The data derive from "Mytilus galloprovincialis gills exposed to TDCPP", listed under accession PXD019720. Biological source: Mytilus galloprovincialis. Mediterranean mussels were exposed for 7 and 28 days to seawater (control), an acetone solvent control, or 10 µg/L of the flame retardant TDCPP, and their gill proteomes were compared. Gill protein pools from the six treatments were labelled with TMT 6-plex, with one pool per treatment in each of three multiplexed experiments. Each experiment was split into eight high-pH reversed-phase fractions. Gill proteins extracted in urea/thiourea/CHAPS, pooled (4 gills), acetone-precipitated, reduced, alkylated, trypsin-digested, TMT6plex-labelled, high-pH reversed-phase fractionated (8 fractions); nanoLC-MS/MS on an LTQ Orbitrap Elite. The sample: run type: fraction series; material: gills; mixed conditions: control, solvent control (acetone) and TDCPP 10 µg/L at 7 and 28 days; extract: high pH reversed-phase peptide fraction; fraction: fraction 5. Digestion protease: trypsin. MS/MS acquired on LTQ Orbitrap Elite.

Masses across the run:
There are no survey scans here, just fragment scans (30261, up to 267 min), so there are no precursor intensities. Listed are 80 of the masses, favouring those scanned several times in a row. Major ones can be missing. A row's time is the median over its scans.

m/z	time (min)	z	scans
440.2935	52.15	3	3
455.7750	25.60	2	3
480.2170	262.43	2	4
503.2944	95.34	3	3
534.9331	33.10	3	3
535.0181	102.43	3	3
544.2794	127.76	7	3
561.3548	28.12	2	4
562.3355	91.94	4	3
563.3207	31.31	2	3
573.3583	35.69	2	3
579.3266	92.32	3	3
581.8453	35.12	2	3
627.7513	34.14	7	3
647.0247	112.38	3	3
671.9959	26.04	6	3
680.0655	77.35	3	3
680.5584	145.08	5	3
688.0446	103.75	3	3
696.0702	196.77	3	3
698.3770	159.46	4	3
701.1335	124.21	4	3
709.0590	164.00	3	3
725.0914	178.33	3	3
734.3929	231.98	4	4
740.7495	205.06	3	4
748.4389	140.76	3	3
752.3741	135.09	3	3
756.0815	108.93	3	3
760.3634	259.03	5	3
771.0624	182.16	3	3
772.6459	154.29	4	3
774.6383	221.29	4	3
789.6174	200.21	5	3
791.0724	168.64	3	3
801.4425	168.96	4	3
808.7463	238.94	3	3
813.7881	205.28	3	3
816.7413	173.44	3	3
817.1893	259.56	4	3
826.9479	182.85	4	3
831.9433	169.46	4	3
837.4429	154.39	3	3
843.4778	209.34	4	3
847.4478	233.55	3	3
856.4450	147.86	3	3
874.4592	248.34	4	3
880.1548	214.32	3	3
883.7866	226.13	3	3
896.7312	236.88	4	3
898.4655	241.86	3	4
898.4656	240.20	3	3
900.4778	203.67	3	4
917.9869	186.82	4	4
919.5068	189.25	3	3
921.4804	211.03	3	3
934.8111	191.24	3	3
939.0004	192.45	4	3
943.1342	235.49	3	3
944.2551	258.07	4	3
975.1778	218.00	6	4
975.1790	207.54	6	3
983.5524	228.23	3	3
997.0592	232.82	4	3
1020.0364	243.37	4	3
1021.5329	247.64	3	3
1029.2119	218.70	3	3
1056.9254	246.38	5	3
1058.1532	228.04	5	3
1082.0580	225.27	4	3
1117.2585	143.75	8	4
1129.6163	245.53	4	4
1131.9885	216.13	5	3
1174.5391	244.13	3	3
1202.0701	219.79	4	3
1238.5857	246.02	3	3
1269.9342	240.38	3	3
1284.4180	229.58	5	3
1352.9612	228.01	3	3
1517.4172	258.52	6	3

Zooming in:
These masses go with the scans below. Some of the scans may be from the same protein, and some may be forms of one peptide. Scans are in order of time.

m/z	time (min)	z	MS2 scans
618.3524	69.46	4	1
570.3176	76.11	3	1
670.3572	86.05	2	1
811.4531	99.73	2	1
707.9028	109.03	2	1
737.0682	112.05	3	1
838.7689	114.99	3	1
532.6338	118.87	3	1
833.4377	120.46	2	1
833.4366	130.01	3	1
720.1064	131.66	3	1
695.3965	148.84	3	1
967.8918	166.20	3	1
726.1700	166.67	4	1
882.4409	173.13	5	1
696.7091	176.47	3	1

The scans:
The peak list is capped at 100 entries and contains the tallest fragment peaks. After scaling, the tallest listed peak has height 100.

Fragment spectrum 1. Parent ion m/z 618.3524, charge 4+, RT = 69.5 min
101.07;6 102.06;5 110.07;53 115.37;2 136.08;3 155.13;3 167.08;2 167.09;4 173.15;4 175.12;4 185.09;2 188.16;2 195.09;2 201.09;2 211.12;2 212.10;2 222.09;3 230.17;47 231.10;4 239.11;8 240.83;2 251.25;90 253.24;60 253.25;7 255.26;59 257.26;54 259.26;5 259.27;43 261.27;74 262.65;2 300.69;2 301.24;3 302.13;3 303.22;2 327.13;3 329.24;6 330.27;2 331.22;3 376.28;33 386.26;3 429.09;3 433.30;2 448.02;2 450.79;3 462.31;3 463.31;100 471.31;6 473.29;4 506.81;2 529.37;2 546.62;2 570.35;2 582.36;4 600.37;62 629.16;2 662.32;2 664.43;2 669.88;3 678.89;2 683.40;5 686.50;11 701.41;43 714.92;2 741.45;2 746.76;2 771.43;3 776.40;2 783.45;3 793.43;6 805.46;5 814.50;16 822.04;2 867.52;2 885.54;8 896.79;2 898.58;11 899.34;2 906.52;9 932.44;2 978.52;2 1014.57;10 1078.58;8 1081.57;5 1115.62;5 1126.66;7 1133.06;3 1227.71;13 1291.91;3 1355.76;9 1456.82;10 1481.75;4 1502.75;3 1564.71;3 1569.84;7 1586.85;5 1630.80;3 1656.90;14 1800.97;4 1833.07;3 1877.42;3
Sequences that fit:
1) [TMT6plex]-VK[TMT6plex]PDNNTQTEALTHSK[TMT6plex]	very high
Matched peaks:
mz,ion
376.28,y(1)
463.31,y(2)
600.37,y(3)
300.69,y(3)++
701.41,y(4)
814.50,y(5)
885.54,y(6)
1014.57,y(7)
1115.62,y(8)
329.24,b(1)
686.50,b(2)
898.58,b(4)
506.81,b(5)++
1126.66,b(6)
1227.71,b(7)
1355.76,b(8)
1456.82,b(9)
793.43,b(10)++
1656.90,b(11)
582.36,y(3)-H2O
683.40,y(4)-H2O
867.52,y(6)-H2O
669.88,b(8)-NH3++
301.24,a(1)
201.09,internal EA
211.12,internal TH-CO
231.10,internal TE
239.11,internal TH
302.13,internal TEA
327.13,internal PDN
101.07,Q immonium
102.06,E immonium
110.07,H immonium
230.17,whole tag

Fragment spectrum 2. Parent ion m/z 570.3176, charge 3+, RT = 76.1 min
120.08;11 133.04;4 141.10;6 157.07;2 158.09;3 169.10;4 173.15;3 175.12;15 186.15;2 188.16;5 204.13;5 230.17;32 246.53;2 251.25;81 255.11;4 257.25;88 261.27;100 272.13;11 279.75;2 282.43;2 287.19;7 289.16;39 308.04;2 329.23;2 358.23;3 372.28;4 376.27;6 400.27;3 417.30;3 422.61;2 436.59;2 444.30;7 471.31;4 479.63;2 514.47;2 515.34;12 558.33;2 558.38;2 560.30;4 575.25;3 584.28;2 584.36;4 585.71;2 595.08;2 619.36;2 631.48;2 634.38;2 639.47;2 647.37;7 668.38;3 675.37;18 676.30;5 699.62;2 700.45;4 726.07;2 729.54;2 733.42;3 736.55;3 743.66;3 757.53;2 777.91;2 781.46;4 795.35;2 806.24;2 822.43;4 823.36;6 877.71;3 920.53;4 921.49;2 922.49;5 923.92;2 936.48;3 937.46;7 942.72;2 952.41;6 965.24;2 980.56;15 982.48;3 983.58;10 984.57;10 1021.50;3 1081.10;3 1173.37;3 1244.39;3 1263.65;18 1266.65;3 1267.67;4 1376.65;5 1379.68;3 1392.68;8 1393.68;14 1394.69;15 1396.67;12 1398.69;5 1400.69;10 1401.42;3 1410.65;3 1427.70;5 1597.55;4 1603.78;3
Sequences that fit:
1) [TMT6plex]-GIK[TMT6plex]EFTGNDNR	high
Matched peaks:
mz,ion
175.12,y(1)
289.16,y(2)
575.25,y(5)
676.30,y(6)
823.36,y(7)
952.41,y(8)
287.19,b(1)
400.27,b(2)
757.53,b(3)
158.09,y(1)-NH3
272.13,y(2)-NH3
372.28,a(2)
120.08,F immonium
230.17,whole tag

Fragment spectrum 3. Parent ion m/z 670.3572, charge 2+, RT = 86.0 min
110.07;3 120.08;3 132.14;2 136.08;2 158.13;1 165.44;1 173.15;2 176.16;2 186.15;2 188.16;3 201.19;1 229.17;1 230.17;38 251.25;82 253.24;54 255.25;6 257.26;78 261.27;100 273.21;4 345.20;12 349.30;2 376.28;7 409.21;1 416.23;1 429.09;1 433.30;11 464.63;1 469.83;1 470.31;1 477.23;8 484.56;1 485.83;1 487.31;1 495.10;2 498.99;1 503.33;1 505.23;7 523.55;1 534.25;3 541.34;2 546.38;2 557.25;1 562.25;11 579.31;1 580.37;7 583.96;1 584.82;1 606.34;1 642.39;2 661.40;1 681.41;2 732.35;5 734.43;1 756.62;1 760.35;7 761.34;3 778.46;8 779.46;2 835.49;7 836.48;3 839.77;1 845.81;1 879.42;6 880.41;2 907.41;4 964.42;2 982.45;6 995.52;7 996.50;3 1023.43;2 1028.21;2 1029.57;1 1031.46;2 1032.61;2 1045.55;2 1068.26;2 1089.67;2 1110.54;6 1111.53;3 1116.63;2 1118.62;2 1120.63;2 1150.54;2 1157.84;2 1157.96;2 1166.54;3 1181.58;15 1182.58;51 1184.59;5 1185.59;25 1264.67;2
Sequences that fit:
1) [TMT6plex]-DC[Carbamidomethyl]GPTFGK[TMT6plex]	very high
Matched peaks:
mz,ion
376.28,y(1)
433.30,y(2)
580.37,y(3)
681.41,y(4)
778.46,y(5)
835.49,y(6)
995.52,y(7)
345.20,b(1)
505.23,b(2)
562.25,b(3)
760.35,b(5)
477.23,a(2)
534.25,a(3)
732.35,a(5)
120.08,F immonium
230.17,whole tag

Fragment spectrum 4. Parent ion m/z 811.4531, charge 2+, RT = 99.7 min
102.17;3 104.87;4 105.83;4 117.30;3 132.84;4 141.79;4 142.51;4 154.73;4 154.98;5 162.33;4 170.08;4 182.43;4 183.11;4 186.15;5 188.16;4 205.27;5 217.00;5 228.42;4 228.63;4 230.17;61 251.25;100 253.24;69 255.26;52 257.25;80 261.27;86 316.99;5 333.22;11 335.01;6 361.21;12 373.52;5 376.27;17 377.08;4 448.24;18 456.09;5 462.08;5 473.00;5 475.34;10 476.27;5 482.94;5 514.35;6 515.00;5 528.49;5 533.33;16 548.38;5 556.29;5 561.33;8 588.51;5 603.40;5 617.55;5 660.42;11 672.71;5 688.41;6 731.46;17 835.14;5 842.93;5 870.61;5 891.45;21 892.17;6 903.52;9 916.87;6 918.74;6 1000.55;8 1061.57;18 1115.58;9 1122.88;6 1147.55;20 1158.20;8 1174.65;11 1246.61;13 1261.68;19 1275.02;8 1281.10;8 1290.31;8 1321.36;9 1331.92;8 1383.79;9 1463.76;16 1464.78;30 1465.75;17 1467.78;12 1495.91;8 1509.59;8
Sequences that fit:
1) [TMT6plex]-MSIGTGDAGQVK[TMT6plex]	very high
Matched peaks:
mz,ion
376.27,y(1)
475.34,y(2)
603.40,y(3)
660.42,y(4)
731.46,y(5)
903.52,y(7)
1061.57,y(9)
1174.65,y(10)
1261.68,y(11)
361.21,b(1)
448.24,b(2)
561.33,b(3)
891.45,b(7)
1147.55,b(10)
1246.61,b(11)
333.22,a(1)
533.33,a(3)
230.17,whole tag

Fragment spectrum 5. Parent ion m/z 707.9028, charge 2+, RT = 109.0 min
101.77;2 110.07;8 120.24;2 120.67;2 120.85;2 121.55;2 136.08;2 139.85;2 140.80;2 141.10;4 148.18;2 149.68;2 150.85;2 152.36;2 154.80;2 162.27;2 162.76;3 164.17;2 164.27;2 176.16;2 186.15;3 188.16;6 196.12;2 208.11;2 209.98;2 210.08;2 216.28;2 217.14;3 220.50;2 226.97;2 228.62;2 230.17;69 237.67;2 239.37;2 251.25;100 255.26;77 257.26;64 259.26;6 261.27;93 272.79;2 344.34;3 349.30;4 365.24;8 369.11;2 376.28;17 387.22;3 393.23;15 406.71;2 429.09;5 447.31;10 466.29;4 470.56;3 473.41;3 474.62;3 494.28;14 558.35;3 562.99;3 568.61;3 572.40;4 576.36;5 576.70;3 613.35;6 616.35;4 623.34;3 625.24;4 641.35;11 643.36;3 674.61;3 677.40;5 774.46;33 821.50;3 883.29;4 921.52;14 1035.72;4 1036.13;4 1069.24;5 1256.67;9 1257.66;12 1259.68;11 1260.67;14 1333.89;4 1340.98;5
Sequences that fit:
1) [TMT6plex]-YTFDPVSK[TMT6plex]	moderate
Matched peaks:
mz,ion
376.28,y(1)
774.46,y(5)
921.52,y(6)
393.23,b(1)
494.28,b(2)
641.35,b(3)
623.34,b(3)-H2O
365.24,a(1)
466.29,a(2)
613.35,a(3)
136.08,Y immonium
230.17,whole tag

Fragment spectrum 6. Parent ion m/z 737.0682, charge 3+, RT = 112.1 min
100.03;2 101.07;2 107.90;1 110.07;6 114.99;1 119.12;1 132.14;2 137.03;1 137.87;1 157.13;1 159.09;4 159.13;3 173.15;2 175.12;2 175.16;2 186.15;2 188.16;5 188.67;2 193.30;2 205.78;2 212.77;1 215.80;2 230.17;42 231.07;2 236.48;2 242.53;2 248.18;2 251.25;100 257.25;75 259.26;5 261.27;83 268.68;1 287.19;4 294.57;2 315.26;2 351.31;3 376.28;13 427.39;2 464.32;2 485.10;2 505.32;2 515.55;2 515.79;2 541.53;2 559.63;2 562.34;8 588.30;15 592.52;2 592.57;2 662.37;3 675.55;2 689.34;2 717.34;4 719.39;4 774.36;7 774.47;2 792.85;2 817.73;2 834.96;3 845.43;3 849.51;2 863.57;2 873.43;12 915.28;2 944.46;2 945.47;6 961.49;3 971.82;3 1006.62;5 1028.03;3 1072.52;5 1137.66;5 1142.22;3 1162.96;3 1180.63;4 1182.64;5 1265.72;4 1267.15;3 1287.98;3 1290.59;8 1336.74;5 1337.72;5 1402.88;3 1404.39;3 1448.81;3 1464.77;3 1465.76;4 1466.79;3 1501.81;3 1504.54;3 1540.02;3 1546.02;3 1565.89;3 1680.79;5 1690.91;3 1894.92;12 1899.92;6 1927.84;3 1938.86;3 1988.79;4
Sequences that fit:
1) [TMT6plex]-GWDEGVAQMSK[TMT6plex]GEK[TMT6plex]	very high
Matched peaks:
mz,ion
376.28,y(1)
505.32,y(2)
562.34,y(3)
1006.62,y(5)
1137.66,y(6)
1265.72,y(7)
287.19,b(1)
588.30,b(3)
717.34,b(4)
774.36,b(5)
873.43,b(6)
944.46,b(7)
1072.52,b(8)
1290.59,b(10)
689.34,a(4)
845.43,a(6)
101.07,Q immonium
159.09,W immonium
230.17,whole tag

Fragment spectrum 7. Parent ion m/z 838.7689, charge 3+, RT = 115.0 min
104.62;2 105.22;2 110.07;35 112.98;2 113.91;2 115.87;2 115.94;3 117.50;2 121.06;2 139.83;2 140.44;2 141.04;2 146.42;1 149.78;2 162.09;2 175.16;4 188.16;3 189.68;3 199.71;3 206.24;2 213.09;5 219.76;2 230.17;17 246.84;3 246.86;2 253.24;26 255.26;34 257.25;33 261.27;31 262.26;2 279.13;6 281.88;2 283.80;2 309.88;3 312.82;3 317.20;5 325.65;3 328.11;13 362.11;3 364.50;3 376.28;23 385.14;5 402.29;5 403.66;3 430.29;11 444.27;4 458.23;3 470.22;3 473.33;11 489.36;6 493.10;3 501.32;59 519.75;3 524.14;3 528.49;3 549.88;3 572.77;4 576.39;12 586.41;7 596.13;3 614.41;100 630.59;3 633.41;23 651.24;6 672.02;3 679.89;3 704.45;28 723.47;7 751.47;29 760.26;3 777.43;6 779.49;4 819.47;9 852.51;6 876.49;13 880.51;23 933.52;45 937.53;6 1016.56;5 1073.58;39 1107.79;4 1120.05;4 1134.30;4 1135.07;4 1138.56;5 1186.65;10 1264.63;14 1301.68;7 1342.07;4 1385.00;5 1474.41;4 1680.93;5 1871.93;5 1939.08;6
Sequences that fit:
1) [TMT6plex]-SIAIHEGPDDLGM[Oxidation]GGDAGSLK[TMT6plex]	very high
Matched peaks:
mz,ion
376.28,y(1)
489.36,y(2)
576.39,y(3)
633.41,y(4)
704.45,y(5)
819.47,y(6)
876.49,y(7)
933.52,y(8)
317.20,b(1)
430.29,b(2)
501.32,b(3)
614.41,b(4)
751.47,b(5)
880.51,b(6)
937.53,b(7)
1264.63,b(10)
1016.56,y(9)-CH4SO
1073.58,y(10)-CH4SO
1186.65,y(11)-CH4SO
1301.68,y(12)-CH4SO
402.29,a(2)
473.33,a(3)
586.41,a(4)
723.47,a(5)
852.51,a(6)
213.09,internal PD
328.11,internal PDD
385.14,internal GPDD
110.07,H immonium
230.17,whole tag

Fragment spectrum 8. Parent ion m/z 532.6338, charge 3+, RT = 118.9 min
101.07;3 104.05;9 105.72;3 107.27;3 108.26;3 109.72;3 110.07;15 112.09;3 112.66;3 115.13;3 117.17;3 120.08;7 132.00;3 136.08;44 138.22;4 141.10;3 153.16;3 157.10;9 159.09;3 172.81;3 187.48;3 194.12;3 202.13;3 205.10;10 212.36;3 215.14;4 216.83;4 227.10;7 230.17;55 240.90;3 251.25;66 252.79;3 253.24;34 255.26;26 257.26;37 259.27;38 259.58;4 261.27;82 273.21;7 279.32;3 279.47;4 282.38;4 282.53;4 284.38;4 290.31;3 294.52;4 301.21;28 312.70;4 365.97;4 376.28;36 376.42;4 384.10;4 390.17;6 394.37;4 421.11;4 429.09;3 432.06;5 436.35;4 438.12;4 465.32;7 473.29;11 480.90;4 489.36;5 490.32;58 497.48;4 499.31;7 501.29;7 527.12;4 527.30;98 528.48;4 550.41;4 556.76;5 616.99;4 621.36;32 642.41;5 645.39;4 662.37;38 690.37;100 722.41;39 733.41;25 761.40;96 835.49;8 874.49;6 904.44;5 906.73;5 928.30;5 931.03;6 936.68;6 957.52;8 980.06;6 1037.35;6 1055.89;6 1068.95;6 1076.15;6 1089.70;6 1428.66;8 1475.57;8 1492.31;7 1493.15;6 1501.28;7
Sequences that fit:
1) [TMT6plex]-APEYALTMNK[TMT6plex]	very high
Matched peaks:
mz,ion
376.28,y(1)
490.32,y(2)
621.36,y(3)
722.41,y(4)
835.49,y(5)
301.21,b(1)
527.30,b(3)
690.37,b(4)
761.40,b(5)
874.49,b(6)
473.29,y(2)-NH3
957.52,b(7)-H2O
273.21,a(1)
499.31,a(3)
662.37,a(4)
733.41,a(5)
215.14,internal LT
227.10,internal PE
390.17,internal PEY
104.05,M immonium
136.08,Y immonium
230.17,whole tag

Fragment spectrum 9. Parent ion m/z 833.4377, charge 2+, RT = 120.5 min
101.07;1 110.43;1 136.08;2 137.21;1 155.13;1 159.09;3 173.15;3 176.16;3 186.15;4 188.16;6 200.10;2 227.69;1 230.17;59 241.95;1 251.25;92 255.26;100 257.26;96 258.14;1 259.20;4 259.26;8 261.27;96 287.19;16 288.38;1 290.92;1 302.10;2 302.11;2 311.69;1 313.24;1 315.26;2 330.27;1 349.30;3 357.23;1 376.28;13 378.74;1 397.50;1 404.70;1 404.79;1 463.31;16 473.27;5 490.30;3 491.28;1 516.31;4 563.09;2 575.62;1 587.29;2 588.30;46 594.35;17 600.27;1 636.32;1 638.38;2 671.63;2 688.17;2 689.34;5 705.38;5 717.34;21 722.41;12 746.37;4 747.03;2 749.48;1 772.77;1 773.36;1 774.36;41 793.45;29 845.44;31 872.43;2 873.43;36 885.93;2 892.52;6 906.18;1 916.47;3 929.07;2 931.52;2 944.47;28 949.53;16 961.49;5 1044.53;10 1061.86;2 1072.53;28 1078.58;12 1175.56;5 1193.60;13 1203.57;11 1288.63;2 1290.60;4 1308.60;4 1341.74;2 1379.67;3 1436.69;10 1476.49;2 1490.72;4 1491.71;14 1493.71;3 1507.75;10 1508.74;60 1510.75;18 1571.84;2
Relative to scan 6, this peptide measures about 543.32 Da lighter. Shared peaks include scan 6's b(3), b(4), b(5), b(6), b(7), b(8), b(10) and y(1). Moved by the same mass: that scan's y(5) to 463.31 (y(2) here), y(6) to 594.35 (y(3) here), y(7) to 722.41 (y(4) here).
Sequences that fit:
1) [TMT6plex]-GWDEGVAQMSK[TMT6plex]	very high
Matched peaks:
mz,ion
376.28,y(1)
463.31,y(2)
594.35,y(3)
722.41,y(4)
793.45,y(5)
892.52,y(6)
949.53,y(7)
1078.58,y(8)
1193.60,y(9)
287.19,b(1)
473.27,b(2)
588.30,b(3)
717.34,b(4)
774.36,b(5)
873.43,b(6)
944.47,b(7)
1072.53,b(8)
1203.57,b(9)
1290.60,b(10)
705.38,y(4)-NH3
931.52,y(7)-H2O
259.20,a(1)
689.34,a(4)
746.37,a(5)
845.44,a(6)
916.47,a(7)
1044.53,a(8)
302.10,internal DEG
101.07,Q immonium
159.09,W immonium
230.17,whole tag

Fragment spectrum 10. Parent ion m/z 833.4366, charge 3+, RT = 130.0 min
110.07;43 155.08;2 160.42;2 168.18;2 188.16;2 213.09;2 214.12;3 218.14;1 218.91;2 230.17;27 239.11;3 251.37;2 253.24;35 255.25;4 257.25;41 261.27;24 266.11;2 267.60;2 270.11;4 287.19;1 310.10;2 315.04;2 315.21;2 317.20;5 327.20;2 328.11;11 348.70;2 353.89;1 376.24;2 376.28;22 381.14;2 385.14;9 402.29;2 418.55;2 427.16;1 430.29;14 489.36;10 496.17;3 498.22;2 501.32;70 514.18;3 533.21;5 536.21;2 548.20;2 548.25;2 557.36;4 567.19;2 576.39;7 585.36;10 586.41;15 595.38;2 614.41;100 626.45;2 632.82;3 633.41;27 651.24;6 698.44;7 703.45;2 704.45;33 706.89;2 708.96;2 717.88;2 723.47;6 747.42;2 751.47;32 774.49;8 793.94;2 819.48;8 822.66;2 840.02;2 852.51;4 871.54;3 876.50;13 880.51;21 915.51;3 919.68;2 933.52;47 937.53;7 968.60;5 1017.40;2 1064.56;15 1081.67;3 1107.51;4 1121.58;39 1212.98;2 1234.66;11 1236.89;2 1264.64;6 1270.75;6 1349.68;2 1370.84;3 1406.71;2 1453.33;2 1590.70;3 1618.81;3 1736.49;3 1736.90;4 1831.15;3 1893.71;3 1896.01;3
Relative to scan 7, the neutral mass is about 16.00 Da lighter. The peaks in common include that scan's y(1), y(2), y(3), y(4), y(5), y(6), y(7) and y(8).
Sequences that fit:
1) [TMT6plex]-SIAIHEGPDDLGMGGDAGSLK[TMT6plex]	very high
Matched peaks:
mz,ion
376.28,y(1)
489.36,y(2)
576.39,y(3)
633.41,y(4)
704.45,y(5)
819.48,y(6)
876.50,y(7)
933.52,y(8)
1064.56,y(9)
1121.58,y(10)
1234.66,y(11)
1349.68,y(12)
317.20,b(1)
430.29,b(2)
501.32,b(3)
614.41,b(4)
751.47,b(5)
376.24,b(5)++
880.51,b(6)
937.53,b(7)
1264.64,b(10)
632.82,b(10)++
717.88,b(12)++
915.51,y(8)-H2O
402.29,a(2)
586.41,a(4)
723.47,a(5)
852.51,a(6)
155.08,internal GP
213.09,internal PD
270.11,internal GPD
328.11,internal PDD
385.14,internal GPDD
498.22,internal PDDLG
110.07,H immonium
230.17,whole tag

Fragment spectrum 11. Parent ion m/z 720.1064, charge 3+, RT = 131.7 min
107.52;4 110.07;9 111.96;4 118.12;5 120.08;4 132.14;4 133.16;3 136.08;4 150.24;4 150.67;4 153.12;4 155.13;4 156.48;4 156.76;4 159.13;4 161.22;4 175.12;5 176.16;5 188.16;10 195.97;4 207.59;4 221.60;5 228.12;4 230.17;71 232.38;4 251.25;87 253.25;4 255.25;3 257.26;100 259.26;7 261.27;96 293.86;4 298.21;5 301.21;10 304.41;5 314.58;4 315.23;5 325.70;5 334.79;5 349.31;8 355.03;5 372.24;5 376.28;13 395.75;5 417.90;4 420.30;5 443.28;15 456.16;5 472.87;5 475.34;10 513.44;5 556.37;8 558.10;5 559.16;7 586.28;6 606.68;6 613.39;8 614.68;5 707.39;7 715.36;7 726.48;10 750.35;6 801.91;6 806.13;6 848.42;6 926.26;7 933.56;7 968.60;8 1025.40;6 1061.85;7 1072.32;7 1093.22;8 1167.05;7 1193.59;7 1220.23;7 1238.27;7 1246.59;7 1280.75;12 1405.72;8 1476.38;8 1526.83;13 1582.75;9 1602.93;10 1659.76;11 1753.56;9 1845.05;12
Sequences that fit:
1) [TMT6plex]-AAALGILEK[TMT6plex]NEDVK[TMT6plex]	high
Matched peaks:
mz,ion
376.28,y(1)
475.34,y(2)
301.21,b(1)
372.24,b(2)
443.28,b(3)
556.37,b(4)
613.39,b(5)
726.48,b(6)
968.60,b(8)
230.17,whole tag

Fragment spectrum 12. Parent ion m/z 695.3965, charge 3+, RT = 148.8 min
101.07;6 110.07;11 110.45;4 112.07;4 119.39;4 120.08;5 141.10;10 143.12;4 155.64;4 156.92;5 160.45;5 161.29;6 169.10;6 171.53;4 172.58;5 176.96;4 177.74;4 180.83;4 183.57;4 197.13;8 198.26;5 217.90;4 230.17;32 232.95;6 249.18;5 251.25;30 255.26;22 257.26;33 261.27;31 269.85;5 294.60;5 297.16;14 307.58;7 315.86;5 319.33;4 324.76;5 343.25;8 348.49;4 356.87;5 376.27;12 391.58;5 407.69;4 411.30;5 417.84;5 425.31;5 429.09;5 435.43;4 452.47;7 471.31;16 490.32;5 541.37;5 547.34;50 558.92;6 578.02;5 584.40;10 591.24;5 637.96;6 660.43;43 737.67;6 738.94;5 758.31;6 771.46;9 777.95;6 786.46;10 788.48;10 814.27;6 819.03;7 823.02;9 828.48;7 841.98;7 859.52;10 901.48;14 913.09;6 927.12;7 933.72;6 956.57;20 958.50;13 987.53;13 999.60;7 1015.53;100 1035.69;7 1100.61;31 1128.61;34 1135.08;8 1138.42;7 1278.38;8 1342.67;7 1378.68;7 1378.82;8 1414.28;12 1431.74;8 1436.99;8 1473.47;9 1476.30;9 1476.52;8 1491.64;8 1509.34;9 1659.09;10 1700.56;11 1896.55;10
Sequences that fit:
1) [TMT6plex]-IQLSDDGGLPAQLGNK[TMT6plex]	very high
Matched peaks:
mz,ion
376.27,y(1)
490.32,y(2)
547.34,y(3)
660.43,y(4)
788.48,y(5)
859.52,y(6)
956.57,y(7)
343.25,b(1)
471.31,b(2)
584.40,b(3)
786.46,b(5)
901.48,b(6)
958.50,b(7)
1015.53,b(8)
1128.61,b(9)
771.46,y(5)-NH3
987.53,a(8)
1100.61,a(9)
297.16,internal PAQ
101.07,Q immonium
230.17,whole tag

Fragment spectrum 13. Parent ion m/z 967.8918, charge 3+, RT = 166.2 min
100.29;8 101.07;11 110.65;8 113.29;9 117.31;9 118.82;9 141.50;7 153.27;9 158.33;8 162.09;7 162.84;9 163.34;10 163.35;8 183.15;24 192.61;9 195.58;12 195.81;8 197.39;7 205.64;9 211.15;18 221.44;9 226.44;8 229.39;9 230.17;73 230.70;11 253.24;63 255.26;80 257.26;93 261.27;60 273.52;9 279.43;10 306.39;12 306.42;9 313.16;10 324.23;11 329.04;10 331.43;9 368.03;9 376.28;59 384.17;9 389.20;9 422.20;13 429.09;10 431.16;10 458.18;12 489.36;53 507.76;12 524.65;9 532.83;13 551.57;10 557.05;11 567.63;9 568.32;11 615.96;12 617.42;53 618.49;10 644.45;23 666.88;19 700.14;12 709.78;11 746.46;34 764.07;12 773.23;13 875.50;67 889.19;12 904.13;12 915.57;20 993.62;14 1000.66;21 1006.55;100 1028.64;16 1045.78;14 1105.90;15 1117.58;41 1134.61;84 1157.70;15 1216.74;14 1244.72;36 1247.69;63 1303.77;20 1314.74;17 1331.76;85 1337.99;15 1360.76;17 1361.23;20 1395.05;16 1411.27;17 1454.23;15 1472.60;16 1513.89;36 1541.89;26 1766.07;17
Sequences that fit:
1) [TMT6plex]-GK[TMT6plex]PSSIESSPIILQMEEQIK[TMT6plex]	very high
Matched peaks:
mz,ion
376.28,y(1)
489.36,y(2)
617.42,y(3)
746.46,y(4)
875.50,y(5)
1006.55,y(6)
1134.61,y(7)
1247.69,y(8)
1360.76,y(9)
644.45,b(2)
915.57,b(5)
1028.64,b(6)
1157.70,b(7)
1244.72,b(8)
1331.76,b(9)
1541.89,b(11)
1117.58,y(7)-NH3
1314.74,b(9)-NH3
1000.66,a(6)
1216.74,a(8)
1303.77,a(9)
1513.89,a(11)
183.15,internal PI-CO
211.15,internal PI
324.23,internal PII
101.07,Q immonium
230.17,whole tag

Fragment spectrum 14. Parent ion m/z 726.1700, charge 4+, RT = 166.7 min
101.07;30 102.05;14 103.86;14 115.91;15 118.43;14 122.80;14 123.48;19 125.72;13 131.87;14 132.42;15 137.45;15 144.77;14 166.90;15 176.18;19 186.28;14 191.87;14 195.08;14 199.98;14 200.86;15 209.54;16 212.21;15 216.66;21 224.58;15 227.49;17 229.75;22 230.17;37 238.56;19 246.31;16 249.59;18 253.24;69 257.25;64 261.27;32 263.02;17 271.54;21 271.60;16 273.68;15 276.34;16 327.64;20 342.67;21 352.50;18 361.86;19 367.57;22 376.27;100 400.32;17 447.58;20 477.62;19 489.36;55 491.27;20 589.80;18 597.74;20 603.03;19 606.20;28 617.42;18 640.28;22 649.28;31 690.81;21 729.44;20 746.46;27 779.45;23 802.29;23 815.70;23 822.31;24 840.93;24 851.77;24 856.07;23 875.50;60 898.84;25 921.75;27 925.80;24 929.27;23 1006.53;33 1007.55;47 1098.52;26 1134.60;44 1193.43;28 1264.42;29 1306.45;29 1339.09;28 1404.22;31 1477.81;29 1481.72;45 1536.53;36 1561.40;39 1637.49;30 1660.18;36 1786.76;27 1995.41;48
Same neutral mass as scan 13, at another charge and at about the same time. The peaks in common include that scan's y(1), y(2), y(3), y(4), y(5), y(6) and y(7).
Sequences that fit:
1) [TMT6plex]-GK[TMT6plex]PSSIESSPIILQMEEQIK[TMT6plex]	high
Matched peaks:
mz,ion
376.27,y(1)
489.36,y(2)
617.42,y(3)
746.46,y(4)
875.50,y(5)
1006.53,y(6)
1134.60,y(7)
101.07,Q immonium
102.05,E immonium
230.17,whole tag

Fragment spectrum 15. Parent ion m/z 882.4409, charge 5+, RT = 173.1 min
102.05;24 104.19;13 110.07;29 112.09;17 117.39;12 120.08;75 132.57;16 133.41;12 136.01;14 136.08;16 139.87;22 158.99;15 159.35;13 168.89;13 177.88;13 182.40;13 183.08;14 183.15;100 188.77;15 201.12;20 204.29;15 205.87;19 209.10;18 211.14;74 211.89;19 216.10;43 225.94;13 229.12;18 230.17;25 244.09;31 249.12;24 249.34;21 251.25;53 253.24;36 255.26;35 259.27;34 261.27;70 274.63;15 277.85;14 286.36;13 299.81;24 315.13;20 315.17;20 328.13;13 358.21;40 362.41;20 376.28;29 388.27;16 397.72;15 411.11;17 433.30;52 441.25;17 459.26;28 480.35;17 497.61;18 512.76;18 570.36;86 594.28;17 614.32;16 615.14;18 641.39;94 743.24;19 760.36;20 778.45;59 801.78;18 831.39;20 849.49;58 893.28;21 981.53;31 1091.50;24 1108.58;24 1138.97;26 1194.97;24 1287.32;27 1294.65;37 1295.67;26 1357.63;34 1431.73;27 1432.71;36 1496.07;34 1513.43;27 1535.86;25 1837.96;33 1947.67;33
Sequences that fit:
1) TNVEGIYAAGDIVEFPLFTAGDQQVNVQHWQMAHAHGK[TMT6plex]	high
Matched peaks:
mz,ion
376.28,y(1)
433.30,y(2)
570.36,y(3)
641.39,y(4)
778.45,y(5)
849.49,y(6)
1108.58,y(8)
1294.65,y(9)
1431.73,y(10)
216.10,b(2)
315.17,b(3)
614.32,b(6)
1091.50,b(11)
1432.71,b(14)
760.36,b(7)-NH3
831.39,b(8)-NH3
244.09,internal AGD
315.13,internal AAGD
358.21,internal FPL
441.25,internal QVNV
459.26,internal PLFT
102.05,E immonium
110.07,H immonium
120.08,F immonium
136.08,Y immonium
230.17,whole tag

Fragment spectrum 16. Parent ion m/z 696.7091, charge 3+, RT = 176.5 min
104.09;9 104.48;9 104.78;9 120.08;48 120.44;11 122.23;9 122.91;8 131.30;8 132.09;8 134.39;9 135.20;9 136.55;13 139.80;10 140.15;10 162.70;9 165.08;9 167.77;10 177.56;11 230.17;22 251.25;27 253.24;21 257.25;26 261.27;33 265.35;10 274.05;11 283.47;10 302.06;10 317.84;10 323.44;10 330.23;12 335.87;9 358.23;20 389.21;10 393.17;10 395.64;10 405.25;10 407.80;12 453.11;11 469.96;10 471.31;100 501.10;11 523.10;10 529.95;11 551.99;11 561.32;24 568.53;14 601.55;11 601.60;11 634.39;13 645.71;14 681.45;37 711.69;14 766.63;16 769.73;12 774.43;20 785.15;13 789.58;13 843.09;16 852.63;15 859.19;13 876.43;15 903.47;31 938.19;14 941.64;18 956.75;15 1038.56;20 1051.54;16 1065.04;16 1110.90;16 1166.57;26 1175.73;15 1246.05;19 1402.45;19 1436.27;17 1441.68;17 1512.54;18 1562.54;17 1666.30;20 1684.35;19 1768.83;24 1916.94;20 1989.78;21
Sequences that fit:
1) [TMT6plex]-QLPINGADFENVC[Carbamidomethyl]ILR	high
Matched peaks:
mz,ion
561.32,y(4)
774.43,y(6)
903.47,y(7)
358.23,b(1)
471.31,b(2)
681.45,b(4)
330.23,a(1)
120.08,F immonium
230.17,whole tag

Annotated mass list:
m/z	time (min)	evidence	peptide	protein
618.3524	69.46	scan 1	[TMT6plex]-VK[TMT6plex]PDNNTQTEALTHSK[TMT6plex]	VWFA domain-containing protein (A0A8B6BZC7)
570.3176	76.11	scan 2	[TMT6plex]-GIK[TMT6plex]EFTGNDNR	Rieske domain-containing protein (A0A8B6CDT6)
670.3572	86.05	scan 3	[TMT6plex]-DC[Carbamidomethyl]GPTFGK[TMT6plex]	TLDc domain-containing protein (A0A8B6D4H3)
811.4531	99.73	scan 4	[TMT6plex]-MSIGTGDAGQVK[TMT6plex]	Aubergine (A0A8B6G8F3)
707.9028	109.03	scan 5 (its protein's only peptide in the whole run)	[TMT6plex]-YTFDPVSK[TMT6plex] (uncertain)	AP-3 complex subunit mu (A0A8B6H9N7), if the peptide is right (rests on one peptide)
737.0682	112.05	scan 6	[TMT6plex]-GWDEGVAQMSK[TMT6plex]GEK[TMT6plex]	peptidylprolyl isomerase (A0A8B6EBJ6)
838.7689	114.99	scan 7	[TMT6plex]-SIAIHEGPDDLGM[Oxidation]GGDAGSLK[TMT6plex]	Superoxide dismutase, Cu-Zn family (A0A8B6H5V4)
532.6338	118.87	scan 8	[TMT6plex]-APEYALTMNK[TMT6plex]	TLDc domain-containing protein (A0A8B6D4H3)
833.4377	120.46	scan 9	[TMT6plex]-GWDEGVAQMSK[TMT6plex]	peptidylprolyl isomerase (A0A8B6EBJ6)
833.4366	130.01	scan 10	[TMT6plex]-SIAIHEGPDDLGMGGDAGSLK[TMT6plex]	Superoxide dismutase, Cu-Zn family (A0A8B6H5V4)
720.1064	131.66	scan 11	[TMT6plex]-AAALGILEK[TMT6plex]NEDVK[TMT6plex]	Rieske domain-containing protein (A0A8B6CDT6)
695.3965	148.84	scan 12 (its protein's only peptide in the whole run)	[TMT6plex]-IQLSDDGGLPAQLGNK[TMT6plex]	Calcium-transporting ATPase (A0A8B6CYD5) (rests on one peptide)
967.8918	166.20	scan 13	[TMT6plex]-GK[TMT6plex]PSSIESSPIILQMEEQIK[TMT6plex]	Superoxide dismutase, Cu-Zn family (A0A8B6H5V4)
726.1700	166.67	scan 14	[TMT6plex]-GK[TMT6plex]PSSIESSPIILQMEEQIK[TMT6plex]	Superoxide dismutase, Cu-Zn family (A0A8B6H5V4)
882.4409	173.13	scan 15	TNVEGIYAAGDIVEFPLFTAGDQQVNVQHWQMAHAHGK[TMT6plex]	Rieske domain-containing protein (A0A8B6CDT6)
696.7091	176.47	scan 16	[TMT6plex]-QLPINGADFENVC[Carbamidomethyl]ILR	Rieske domain-containing protein (A0A8B6CDT6)

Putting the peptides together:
- Scans 2, 11, 15 and 16: 4 peptides of Rieske domain-containing protein (MGAL_10B086507, A0A8B6CDT6). These scans cover residues 626-641, 719-729 and 797-848 of its 939 residues.
- Scans 3 and 8: 2 peptides of TLDc domain-containing protein (MGAL_10B090142, A0A8B6D4H3). These scans cover residues 105-122 of its 484 residues.
- Scans 6 and 9: 2 peptides of peptidylprolyl isomerase (MGAL_10B090571, A0A8B6EBJ6). These scans cover residues 59-72 of its 210 residues.
- Scans 7, 10, 13 and 14: 2 peptides of Superoxide dismutase, Cu-Zn family (MGAL_10B006249, A0A8B6H5V4). These scans cover residues 37-56 and 271-291 of its 423 residues.